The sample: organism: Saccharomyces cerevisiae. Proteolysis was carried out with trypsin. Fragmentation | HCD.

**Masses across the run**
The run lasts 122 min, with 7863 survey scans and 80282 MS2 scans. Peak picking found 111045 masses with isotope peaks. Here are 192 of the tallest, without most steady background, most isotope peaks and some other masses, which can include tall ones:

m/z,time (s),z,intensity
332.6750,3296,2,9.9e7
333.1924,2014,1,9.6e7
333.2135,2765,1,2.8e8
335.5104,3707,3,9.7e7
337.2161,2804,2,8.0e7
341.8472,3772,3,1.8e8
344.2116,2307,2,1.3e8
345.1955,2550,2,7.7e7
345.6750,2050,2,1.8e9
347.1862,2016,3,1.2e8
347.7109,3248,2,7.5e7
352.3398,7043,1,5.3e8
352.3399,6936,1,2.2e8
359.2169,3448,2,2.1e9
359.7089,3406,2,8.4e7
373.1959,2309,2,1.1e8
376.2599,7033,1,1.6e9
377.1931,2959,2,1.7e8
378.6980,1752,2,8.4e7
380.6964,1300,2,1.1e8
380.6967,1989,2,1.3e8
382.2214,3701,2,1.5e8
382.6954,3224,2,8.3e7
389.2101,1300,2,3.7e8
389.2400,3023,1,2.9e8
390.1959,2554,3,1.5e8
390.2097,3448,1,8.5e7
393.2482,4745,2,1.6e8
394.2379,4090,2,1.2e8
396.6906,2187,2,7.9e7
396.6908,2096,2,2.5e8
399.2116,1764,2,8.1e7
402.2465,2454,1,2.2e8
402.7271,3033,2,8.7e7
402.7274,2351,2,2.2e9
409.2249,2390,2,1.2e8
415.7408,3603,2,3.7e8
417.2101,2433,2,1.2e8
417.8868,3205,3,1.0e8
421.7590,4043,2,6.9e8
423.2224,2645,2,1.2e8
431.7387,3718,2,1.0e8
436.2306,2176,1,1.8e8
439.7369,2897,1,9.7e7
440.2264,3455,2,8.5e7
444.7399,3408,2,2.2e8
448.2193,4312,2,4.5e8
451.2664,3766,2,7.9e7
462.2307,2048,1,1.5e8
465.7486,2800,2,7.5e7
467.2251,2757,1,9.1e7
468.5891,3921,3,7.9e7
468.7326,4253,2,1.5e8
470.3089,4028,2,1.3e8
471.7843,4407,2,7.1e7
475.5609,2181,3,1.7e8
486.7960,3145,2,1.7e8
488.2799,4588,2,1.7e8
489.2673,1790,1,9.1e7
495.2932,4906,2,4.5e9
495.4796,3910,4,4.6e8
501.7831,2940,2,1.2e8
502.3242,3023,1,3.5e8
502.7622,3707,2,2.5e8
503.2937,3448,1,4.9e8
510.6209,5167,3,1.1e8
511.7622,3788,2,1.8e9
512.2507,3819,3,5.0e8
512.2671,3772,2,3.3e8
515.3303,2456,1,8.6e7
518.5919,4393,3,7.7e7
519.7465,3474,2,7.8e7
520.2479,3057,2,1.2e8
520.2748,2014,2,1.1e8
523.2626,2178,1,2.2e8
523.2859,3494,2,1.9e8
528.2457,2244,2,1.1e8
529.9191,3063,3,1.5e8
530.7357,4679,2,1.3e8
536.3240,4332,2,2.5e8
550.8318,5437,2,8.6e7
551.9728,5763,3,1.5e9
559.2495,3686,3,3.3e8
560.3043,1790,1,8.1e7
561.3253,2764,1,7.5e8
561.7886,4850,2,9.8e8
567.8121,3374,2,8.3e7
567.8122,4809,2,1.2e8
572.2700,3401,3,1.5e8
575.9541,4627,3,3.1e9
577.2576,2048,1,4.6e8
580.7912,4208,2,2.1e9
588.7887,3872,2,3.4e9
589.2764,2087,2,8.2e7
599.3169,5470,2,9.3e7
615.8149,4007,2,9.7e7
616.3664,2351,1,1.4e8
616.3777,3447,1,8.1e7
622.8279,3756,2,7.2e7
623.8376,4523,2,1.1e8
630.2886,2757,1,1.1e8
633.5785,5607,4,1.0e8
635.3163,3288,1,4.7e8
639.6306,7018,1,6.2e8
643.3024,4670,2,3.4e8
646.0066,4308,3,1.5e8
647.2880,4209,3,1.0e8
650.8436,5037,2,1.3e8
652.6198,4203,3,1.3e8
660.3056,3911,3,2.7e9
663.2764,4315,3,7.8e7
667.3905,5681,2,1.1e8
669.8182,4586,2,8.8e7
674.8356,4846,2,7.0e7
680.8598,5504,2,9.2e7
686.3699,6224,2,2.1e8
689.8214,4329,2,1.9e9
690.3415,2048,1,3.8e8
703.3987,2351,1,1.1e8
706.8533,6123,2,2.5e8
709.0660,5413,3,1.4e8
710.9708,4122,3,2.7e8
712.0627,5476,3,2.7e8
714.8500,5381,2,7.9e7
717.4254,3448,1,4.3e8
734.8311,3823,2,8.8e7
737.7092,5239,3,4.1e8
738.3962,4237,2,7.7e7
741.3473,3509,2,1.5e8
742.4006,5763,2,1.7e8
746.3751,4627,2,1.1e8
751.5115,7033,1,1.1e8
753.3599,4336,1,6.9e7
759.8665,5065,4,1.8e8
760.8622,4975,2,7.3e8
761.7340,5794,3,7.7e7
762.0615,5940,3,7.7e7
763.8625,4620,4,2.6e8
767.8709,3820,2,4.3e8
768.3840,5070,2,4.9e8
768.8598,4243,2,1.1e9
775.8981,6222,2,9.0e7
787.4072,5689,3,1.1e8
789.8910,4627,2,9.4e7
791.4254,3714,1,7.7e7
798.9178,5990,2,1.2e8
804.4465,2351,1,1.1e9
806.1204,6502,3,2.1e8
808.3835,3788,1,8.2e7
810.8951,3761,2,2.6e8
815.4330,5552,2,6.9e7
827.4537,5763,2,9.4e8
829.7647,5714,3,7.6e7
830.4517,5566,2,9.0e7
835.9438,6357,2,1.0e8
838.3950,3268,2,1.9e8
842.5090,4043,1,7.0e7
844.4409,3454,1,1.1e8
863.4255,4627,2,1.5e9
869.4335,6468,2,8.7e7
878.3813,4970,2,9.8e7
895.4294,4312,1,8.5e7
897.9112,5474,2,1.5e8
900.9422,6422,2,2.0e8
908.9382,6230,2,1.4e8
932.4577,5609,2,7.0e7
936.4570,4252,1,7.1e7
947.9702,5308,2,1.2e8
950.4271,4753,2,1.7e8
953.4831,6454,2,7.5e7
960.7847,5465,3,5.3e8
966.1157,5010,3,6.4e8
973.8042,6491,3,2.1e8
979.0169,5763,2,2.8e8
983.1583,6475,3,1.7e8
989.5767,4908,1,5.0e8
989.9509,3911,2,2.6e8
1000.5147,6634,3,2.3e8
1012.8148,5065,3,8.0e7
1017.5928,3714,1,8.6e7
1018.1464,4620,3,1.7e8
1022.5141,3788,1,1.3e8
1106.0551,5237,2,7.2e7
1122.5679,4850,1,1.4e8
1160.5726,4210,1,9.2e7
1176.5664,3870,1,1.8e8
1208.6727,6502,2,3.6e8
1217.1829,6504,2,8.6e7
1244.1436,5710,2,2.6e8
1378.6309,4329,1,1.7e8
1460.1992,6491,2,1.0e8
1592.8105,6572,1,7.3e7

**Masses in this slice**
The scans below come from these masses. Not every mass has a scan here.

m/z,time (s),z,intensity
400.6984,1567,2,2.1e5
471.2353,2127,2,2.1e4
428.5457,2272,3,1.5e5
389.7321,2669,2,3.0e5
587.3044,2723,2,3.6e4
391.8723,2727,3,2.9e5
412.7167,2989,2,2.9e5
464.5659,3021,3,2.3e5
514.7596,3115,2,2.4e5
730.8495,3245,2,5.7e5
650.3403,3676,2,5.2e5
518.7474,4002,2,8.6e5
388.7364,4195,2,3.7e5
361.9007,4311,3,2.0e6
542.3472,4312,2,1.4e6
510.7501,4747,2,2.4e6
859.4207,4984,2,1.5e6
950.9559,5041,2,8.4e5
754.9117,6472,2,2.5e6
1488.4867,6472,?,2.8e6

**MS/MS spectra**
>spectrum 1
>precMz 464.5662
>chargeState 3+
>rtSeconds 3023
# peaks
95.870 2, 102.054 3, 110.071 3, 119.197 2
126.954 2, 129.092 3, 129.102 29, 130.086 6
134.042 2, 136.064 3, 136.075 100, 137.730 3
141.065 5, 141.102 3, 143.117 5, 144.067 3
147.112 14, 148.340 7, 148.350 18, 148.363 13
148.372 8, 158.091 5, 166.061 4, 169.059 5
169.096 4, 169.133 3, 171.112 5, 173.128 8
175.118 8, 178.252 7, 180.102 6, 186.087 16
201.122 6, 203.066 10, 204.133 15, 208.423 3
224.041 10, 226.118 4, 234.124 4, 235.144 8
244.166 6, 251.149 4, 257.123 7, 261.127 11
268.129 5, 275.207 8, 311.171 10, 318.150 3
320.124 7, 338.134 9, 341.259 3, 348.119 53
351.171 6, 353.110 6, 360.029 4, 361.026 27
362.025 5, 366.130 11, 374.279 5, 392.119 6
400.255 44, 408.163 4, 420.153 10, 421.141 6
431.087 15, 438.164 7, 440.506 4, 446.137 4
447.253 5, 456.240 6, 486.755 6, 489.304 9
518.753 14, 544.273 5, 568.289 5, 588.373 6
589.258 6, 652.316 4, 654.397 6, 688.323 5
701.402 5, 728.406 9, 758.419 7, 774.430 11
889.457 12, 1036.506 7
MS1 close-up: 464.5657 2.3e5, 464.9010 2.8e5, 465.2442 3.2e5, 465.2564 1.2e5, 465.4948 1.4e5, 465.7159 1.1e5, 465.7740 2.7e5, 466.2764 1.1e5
Peak annotations: 147.112 is y1 | 275.207 is y2 | 374.279 is y3 | 489.304 is y4 | 588.373 is y5 | 774.430 is y7 | 889.457 is y8 | 1036.506 is y9 | 518.753 is y9(2+) | 568.289 is y10(2+) | 186.087 is b2 | 257.123 is b3 | 129.102 is y1-H2O | 130.086 is y1-NH3 | 486.755 is y9-CH4SO(2+) | 652.316 is y12-NH3(2+) | 169.059 is b2-NH3 | 158.091 is a2 | 102.054 is immonium E
Candidate peptides:
- ANAVM(+15.99)DGEVDVKK [99%]

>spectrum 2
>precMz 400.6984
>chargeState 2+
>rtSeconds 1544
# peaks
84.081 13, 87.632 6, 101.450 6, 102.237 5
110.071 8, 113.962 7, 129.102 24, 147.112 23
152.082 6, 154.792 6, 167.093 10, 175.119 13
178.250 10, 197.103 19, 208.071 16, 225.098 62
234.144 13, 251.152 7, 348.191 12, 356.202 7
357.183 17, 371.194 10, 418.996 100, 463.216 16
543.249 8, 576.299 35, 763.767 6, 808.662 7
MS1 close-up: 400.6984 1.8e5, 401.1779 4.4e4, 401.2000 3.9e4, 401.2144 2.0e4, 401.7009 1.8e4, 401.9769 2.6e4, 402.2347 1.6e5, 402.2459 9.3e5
Peak annotations: 147.112 is y1 | 234.144 is y2 | 348.191 is y3 | 463.216 is y4 | 576.299 is y5 | 357.183 is y6(2+) | 225.098 is b2 | 129.102 is y1-H2O | 197.103 is a2 | 251.152 is HL internal | 84.081 is immonium K-NH3 | 110.071 is immonium H
Candidate peptides:
- SHLDNSK [99%]

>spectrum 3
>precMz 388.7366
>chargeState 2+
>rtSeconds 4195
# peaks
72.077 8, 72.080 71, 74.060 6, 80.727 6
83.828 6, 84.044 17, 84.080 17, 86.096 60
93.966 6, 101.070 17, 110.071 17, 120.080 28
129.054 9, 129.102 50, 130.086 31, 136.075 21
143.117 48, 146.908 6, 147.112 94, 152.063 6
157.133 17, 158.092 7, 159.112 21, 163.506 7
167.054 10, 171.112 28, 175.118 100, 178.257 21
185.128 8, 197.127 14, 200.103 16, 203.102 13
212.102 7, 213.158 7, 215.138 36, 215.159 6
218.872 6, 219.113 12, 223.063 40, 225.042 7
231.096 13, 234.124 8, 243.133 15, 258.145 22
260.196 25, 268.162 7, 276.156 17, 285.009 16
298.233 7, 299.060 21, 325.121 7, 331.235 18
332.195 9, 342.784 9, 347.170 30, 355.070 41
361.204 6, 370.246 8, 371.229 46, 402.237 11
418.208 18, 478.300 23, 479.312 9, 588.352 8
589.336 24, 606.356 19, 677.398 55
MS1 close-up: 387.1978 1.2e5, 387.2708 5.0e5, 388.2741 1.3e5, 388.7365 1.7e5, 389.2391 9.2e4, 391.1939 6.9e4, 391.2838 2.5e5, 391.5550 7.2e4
Peak annotations: 147.112 is y1 | 260.196 is y2 | 331.235 is y3 | 478.300 is y4 | 606.356 is y5 | 677.398 is y6 | 171.112 is b2 | 129.102 is y1-H2O | 130.086 is y1-NH3 | 589.336 is y5-NH3 | 143.117 is a2 | 332.195 is FAL internal | 347.170 is AQF internal | 418.208 is AQFA internal | 72.080 is immonium V | 84.044 is immonium Q-NH3 | 84.080 is immonium K-NH3 | 86.096 is immonium L/I | 101.070 is immonium Q | 120.080 is immonium F
Candidate peptides:
- VAQFALK [99%]

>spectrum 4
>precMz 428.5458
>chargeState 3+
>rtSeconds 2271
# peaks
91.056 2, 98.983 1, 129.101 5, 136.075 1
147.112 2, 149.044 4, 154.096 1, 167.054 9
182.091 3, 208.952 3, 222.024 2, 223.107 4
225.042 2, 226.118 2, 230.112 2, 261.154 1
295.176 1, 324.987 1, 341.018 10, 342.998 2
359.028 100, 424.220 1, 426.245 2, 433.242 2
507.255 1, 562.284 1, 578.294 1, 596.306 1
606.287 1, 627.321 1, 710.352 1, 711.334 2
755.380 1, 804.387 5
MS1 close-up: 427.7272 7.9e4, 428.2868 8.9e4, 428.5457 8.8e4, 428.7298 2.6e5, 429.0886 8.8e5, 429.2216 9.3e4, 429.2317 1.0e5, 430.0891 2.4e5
Peak annotations: 606.287 is y5 | 804.387 is y7 | 223.107 is a2 | 136.075 is immonium Y
Candidate peptides:
- SYTKPTSTENR [60%]

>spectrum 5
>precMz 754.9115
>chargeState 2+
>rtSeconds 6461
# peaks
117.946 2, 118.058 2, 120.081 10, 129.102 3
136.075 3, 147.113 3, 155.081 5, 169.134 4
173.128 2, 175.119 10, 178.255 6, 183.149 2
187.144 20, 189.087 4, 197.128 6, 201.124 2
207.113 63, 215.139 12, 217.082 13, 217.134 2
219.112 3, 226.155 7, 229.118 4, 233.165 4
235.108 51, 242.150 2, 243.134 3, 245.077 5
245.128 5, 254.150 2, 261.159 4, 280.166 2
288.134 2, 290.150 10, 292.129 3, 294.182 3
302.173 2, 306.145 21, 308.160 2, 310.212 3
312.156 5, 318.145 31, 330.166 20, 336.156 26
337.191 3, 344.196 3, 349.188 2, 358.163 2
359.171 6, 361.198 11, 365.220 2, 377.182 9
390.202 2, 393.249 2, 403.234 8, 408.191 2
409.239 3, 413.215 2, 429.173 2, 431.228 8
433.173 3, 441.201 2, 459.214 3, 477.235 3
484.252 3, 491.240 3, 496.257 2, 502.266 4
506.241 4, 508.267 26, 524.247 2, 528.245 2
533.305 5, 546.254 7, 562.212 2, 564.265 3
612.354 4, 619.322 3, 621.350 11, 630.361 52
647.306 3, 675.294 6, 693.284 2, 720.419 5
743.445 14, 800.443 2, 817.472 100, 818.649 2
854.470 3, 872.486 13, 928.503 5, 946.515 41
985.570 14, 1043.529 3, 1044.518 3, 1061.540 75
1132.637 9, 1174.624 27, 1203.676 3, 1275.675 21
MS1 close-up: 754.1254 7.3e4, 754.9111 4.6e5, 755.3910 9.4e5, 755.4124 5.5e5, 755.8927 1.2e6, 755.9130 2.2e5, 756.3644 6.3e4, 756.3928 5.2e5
Peak annotations: 147.113 is y1 | 294.182 is y2 | 365.220 is y3 | 533.305 is y5 | 630.361 is y6 | 743.445 is y7 | 872.486 is y8 | 985.570 is y9 | 1132.637 is y10 | 1203.676 is y11 | 235.108 is b2 | 306.145 is b3 | 377.182 is b4 | 524.247 is b5 | 129.102 is y1-H2O | 854.470 is y8-H2O | 288.134 is b3-H2O | 359.171 is b4-H2O | 506.241 is b5-H2O | 619.322 is b6-H2O | 207.113 is a2 | 349.188 is a4 | 496.257 is a5 | 290.150 is FAA internal | 390.202 is FLE internal | 403.234 is AAFL internal | 484.252 is PPAAF internal | 120.081 is immonium F
Candidate peptides:
- SFAAFLELPPAAFK [99%]

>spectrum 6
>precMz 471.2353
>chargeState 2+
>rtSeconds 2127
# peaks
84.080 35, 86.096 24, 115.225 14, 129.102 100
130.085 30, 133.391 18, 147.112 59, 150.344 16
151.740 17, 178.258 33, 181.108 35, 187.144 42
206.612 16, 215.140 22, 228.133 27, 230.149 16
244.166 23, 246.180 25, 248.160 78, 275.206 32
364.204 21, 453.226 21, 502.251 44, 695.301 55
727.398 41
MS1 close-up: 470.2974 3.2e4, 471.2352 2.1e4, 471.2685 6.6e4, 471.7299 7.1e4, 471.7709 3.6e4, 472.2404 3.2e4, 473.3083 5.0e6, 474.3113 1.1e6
Peak annotations: -
Candidate peptides: no confident match

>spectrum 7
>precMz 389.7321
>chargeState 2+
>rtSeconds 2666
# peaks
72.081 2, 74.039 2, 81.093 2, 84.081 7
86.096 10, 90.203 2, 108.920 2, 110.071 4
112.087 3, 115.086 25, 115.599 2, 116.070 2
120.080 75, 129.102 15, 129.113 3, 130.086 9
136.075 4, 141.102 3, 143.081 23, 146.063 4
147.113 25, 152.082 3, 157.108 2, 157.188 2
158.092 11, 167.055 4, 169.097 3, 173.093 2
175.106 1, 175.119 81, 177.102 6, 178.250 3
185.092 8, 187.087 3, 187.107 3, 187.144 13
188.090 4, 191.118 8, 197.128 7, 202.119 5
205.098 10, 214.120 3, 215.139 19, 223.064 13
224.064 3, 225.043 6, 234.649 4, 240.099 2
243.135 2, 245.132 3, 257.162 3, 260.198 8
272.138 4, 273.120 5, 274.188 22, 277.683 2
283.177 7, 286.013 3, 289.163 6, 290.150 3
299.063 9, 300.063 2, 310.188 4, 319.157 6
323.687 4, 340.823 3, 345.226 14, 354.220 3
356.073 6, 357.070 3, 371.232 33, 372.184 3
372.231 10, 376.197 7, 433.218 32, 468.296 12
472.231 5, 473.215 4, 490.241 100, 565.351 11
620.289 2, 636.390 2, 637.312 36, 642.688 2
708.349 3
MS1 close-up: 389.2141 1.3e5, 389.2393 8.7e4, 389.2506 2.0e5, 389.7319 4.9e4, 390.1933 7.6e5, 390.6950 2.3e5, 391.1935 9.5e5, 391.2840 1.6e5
Peak annotations: 175.119 is y1 | 274.188 is y2 | 468.296 is y4 | 234.649 is y4(2+) | 565.351 is y5 | 283.177 is y5(2+) | 636.390 is y6 | 354.220 is y7(2+) | 143.081 is b2 | 214.120 is b3 | 157.108 is y1-H2O | 158.092 is y1-NH3 | 257.162 is y2-NH3 | 115.086 is a2 | 72.081 is immonium V | 112.087 is immonium R-NH3 | 129.113 is immonium R
Candidate peptides:
- AAAPPPVR [98%]
Another precursor seems to contribute: AAFGGSGGR/2 at m/z 390.19, with 289.163 is y3 | 290.150 is b3 | 376.197 is y4 | 433.218 is y5 | 490.241 is y6 | 637.312 is y7 | 708.349 is y8

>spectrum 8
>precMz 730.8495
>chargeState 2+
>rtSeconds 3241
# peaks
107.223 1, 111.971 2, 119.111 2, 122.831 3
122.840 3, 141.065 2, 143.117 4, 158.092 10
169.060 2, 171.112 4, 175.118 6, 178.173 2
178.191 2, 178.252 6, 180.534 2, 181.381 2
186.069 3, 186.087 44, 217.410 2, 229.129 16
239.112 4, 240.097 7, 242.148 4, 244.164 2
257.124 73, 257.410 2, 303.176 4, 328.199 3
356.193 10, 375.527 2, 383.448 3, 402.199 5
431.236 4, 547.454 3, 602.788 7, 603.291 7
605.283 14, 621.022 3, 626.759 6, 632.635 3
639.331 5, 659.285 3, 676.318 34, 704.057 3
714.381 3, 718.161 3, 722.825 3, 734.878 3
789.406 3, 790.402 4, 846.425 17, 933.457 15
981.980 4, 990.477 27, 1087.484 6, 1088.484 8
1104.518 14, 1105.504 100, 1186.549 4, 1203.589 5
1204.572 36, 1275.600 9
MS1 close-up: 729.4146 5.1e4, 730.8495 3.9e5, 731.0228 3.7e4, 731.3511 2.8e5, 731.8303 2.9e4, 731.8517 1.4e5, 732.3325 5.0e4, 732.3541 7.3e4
Peak annotations: 1104.518 is y11 | 1203.589 is y12 | 186.087 is b2 | 257.124 is b3 | 356.193 is b4 | 1087.484 is y11-NH3 | 1186.549 is y12-NH3 | 169.060 is b2-NH3 | 239.112 is b3-H2O | 240.097 is b3-NH3 | 158.092 is a2 | 229.129 is a3 | 328.199 is a4 | 1088.484 is y11-NH3 13C
Candidate peptides:
- ANAVQNNNGNSAASK with an M+1 precursor [45%]

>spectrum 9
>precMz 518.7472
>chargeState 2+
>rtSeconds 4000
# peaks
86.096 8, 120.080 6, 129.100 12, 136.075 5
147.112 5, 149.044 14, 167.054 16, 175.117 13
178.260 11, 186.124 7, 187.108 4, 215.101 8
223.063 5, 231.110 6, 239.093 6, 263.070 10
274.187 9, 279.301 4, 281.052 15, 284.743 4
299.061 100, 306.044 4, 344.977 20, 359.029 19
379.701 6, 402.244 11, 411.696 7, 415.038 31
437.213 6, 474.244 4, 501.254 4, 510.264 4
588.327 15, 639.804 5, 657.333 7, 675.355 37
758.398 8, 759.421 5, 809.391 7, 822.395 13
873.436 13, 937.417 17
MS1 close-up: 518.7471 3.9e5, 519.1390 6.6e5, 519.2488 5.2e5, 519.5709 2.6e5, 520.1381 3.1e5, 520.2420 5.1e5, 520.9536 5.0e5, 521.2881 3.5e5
Peak annotations: 175.117 is y1 | 274.187 is y2 | 402.244 is y3 | 588.327 is y4 | 675.355 is y5 | 822.395 is y6 | 411.696 is y6(2+) | 937.417 is y7 | 215.101 is b2 | 379.701 is y6-CH4SO(2+) | 187.108 is a2
Candidate peptides:
- VDM(+15.99)SWQVR [99%]

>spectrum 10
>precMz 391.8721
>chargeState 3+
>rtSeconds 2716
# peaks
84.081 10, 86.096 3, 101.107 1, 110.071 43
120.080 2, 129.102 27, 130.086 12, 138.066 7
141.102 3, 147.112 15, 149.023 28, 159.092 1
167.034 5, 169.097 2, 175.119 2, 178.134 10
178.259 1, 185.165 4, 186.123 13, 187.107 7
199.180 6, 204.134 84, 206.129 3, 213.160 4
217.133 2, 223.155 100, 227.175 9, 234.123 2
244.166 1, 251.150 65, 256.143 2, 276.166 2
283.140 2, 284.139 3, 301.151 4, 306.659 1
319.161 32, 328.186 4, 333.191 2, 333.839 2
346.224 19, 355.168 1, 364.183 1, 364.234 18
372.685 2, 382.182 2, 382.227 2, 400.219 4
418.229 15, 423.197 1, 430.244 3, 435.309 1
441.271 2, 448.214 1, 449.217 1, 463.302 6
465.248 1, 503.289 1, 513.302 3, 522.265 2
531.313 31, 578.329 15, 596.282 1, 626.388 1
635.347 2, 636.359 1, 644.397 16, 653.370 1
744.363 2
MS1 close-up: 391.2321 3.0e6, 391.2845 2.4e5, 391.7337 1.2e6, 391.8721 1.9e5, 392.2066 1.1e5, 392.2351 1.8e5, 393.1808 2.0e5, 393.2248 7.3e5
Peak annotations: 147.112 is y1 | 333.191 is y2 | 430.244 is y3 | 744.363 is b6 | 372.685 is b6(2+) | 129.102 is y1-H2O | 130.086 is y1-NH3 | 306.659 is b5-NH3(2+) | 84.081 is immonium K-NH3 | 101.107 is immonium K | 159.092 is immonium W
Candidate peptides:
- RKTENDPWK [90%]
Another precursor seems to contribute: HIIVDGK/2 at m/z 391.23, with 204.134 is y2 | 251.150 is b2 | 319.161 is y3 | 364.234 is b3 | 418.229 is y4 | 463.302 is b4 | 531.313 is y5 | 578.329 is b5 | 635.347 is b6 | 644.397 is y6

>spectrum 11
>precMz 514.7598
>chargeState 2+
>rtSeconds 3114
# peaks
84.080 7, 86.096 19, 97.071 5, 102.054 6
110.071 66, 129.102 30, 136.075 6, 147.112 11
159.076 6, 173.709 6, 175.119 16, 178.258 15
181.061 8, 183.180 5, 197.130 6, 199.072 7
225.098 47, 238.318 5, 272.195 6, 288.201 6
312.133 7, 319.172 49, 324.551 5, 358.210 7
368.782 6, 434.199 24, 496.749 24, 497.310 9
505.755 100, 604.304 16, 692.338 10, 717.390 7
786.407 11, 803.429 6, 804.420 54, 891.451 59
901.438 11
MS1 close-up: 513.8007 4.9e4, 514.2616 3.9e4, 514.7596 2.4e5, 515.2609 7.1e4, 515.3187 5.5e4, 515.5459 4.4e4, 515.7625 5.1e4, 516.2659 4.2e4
Peak annotations: 175.119 is y1 | 319.172 is y3 | 434.199 is y4 | 604.304 is y6 | 717.390 is y7 | 804.420 is y8 | 891.451 is y9 | 225.098 is b2 | 312.133 is b3 | 786.407 is y8-H2O | 692.338 is b7-H2O | 505.755 is prec-H2O(2+) | 86.096 is immonium L/I | 110.071 is immonium H
Candidate peptides:
- HSSLGIN(+0.98)GSR [99%]

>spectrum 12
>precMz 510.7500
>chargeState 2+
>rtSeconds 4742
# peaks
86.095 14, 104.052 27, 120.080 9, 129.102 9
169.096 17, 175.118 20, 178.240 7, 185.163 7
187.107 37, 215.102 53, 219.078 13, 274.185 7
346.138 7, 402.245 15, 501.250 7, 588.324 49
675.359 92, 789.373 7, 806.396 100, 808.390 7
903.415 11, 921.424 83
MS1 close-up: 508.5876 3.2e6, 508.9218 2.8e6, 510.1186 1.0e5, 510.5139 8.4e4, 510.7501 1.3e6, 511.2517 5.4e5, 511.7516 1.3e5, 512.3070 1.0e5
Compared with scan 9, this peptide measures about 15.99 Da lighter. The peaks in common include that scan's b2, y1, y2, y3, y4 and y5. Shifted by that mass: scan 9's y6 to 806.396, y7 to 921.424.
Peak annotations: 175.118 is y1 | 274.185 is y2 | 402.245 is y3 | 588.324 is y4 | 675.359 is y5 | 806.396 is y6 | 921.424 is y7 | 215.102 is b2 | 789.373 is y6-NH3 | 903.415 is y7-H2O | 187.107 is a2 | 219.078 is MS internal | 104.052 is immonium M
Candidate peptides:
- VDMSWQVR [99%]

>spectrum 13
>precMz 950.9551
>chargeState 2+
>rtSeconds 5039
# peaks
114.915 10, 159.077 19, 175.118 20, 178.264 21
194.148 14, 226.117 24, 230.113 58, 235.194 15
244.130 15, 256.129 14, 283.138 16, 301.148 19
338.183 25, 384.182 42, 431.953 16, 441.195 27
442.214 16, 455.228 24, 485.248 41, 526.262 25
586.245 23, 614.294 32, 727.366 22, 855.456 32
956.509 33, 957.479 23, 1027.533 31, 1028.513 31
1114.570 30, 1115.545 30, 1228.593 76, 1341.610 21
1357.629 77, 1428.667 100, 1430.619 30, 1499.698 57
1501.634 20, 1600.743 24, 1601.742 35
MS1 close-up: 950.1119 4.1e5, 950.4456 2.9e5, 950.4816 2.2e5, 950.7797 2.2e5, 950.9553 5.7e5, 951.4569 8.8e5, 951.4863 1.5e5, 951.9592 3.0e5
Peak annotations: 175.118 is y1 | 338.183 is y2 | 485.248 is y3 | 614.294 is y4 | 727.366 is y5 | 1027.533 is y8 | 1114.570 is y9 | 1228.593 is y10 | 1357.629 is y11 | 1428.667 is y12 | 1499.698 is y13 | 1600.743 is y14 | 159.077 is b2 | 230.113 is b3 | 301.148 is b4 | 283.138 is b4-H2O | 384.182 is b5-H2O | 455.228 is b6-H2O | 526.262 is b7-H2O | 226.117 is AAT-H2O internal | 244.130 is AAT internal | 1601.742 is y14 13C
Candidate peptides:
- TGAATAAENSATQLEFYR [99%]

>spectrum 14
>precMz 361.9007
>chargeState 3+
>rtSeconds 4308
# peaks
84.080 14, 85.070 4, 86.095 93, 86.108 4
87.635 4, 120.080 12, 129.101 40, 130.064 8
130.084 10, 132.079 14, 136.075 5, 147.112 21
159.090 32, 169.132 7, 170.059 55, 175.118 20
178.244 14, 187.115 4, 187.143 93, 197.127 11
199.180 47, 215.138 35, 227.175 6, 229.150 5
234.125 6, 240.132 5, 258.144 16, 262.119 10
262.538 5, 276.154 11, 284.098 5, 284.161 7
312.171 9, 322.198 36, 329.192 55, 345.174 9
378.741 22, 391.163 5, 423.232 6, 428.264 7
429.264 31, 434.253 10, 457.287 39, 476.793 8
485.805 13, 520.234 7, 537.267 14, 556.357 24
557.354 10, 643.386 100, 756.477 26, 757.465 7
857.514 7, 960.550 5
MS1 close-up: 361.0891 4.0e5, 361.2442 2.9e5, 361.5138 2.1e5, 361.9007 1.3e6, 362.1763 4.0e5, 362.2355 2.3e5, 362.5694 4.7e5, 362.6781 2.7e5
Peak annotations: 175.118 is y1 | 329.192 is y3 | 457.287 is y4 | 229.150 is y4(2+) | 556.357 is y5 | 643.386 is y6 | 322.198 is y6(2+) | 756.477 is y7 | 378.741 is y7(2+) | 857.514 is y8 | 429.264 is y8(2+) | 485.805 is y9(2+) | 227.175 is b2 | 312.171 is y3-NH3 | 199.180 is a2 | 187.143 is LT-CO internal | 197.127 is LT-H2O internal | 215.138 is LT internal | 84.080 is immonium K-NH3 | 86.095 is immonium L/I
Candidate peptides:
- LLTLSVKPGR [99%]

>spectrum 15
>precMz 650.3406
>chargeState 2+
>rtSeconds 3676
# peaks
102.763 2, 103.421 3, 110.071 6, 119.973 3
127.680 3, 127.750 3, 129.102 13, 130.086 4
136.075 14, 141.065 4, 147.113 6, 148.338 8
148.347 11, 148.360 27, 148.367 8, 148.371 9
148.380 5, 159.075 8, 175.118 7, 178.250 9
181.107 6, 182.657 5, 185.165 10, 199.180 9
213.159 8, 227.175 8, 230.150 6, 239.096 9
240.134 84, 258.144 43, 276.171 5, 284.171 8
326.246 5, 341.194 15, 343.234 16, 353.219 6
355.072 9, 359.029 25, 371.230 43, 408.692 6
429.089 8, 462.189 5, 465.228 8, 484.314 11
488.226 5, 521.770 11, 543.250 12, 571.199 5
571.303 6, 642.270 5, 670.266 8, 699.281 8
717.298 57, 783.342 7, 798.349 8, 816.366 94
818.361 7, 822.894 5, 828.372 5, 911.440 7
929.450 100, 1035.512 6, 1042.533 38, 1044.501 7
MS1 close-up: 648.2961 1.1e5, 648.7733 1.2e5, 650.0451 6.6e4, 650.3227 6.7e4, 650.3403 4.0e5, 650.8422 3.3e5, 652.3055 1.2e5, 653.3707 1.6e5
Peak annotations: 147.113 is y1 | 284.171 is y2 | 341.194 is y3 | 543.250 is y5 | 717.298 is y6 | 816.366 is y7 | 408.692 is y7(2+) | 929.450 is y8 | 465.228 is y8(2+) | 1042.533 is y9 | 521.770 is y9(2+) | 571.303 is y10(2+) | 159.075 is b2 | 258.144 is b3 | 371.230 is b4 | 484.314 is b5 | 129.102 is y1-H2O | 130.086 is y1-NH3 | 699.281 is y6-H2O | 798.349 is y7-H2O | 911.440 is y8-H2O | 141.065 is b2-H2O | 240.134 is b3-H2O | 353.219 is b4-H2O | 230.150 is a3 | 343.234 is a4 | 185.165 is VI-CO internal | 199.180 is II-CO internal | 213.159 is VI internal | 227.175 is II internal | 326.246 is VII internal | 110.071 is immonium H
Candidate peptides:
- GTVIIVC[+71.0371]SDGHK [90%]

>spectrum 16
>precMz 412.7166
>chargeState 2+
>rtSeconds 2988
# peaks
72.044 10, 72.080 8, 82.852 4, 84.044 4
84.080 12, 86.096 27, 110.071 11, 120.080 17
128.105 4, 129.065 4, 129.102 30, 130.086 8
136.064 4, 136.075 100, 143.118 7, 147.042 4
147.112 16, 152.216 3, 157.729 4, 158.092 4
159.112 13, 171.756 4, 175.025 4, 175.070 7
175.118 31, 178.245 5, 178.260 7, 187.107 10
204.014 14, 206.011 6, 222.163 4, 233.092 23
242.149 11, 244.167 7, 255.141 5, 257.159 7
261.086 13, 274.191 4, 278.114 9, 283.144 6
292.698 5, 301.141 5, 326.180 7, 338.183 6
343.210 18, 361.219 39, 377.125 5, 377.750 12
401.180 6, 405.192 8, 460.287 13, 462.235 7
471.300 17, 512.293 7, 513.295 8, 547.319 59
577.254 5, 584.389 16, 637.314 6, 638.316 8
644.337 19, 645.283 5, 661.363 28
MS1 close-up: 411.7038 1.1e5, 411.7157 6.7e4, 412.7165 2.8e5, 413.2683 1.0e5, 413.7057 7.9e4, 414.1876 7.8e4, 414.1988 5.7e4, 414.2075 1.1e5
Peak annotations: 175.118 is y1 | 274.191 is y2 | 361.219 is y3 | 460.287 is y4 | 547.319 is y5 | 661.363 is y6 | 278.114 is b2 | 158.092 is y1-NH3 | 257.159 is y2-NH3 | 343.210 is y3-H2O | 644.337 is y6-NH3 | 261.086 is b2-NH3 | 159.112 is SV-CO internal | 187.107 is SV internal | 72.080 is immonium V | 136.075 is immonium Y
Candidate peptides:
- YNSVSVR [99%]

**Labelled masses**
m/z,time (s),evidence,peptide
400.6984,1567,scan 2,SHLDNSK
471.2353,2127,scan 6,unknown
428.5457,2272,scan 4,SYTKPTSTENR (uncertain)
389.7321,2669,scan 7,AAAPPPVR
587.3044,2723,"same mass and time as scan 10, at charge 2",RKTENDPWK
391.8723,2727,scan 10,RKTENDPWK
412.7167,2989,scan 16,YNSVSVR
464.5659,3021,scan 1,ANAVM(+15.99)DGEVDVKK
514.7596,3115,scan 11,HSSLGIN(+0.98)GSR
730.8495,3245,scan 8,ANAVQNNNGNSAASK with an M+1 precursor (only a guess)
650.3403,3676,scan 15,GTVIIVC[+71.0371]SDGHK
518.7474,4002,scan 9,VDM(+15.99)SWQVR
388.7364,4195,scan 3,VAQFALK
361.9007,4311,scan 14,LLTLSVKPGR
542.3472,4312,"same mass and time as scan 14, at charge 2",LLTLSVKPGR
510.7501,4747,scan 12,VDMSWQVR
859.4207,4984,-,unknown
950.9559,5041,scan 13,TGAATAAENSATQLEFYR
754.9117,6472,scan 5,SFAAFLELPPAAFK
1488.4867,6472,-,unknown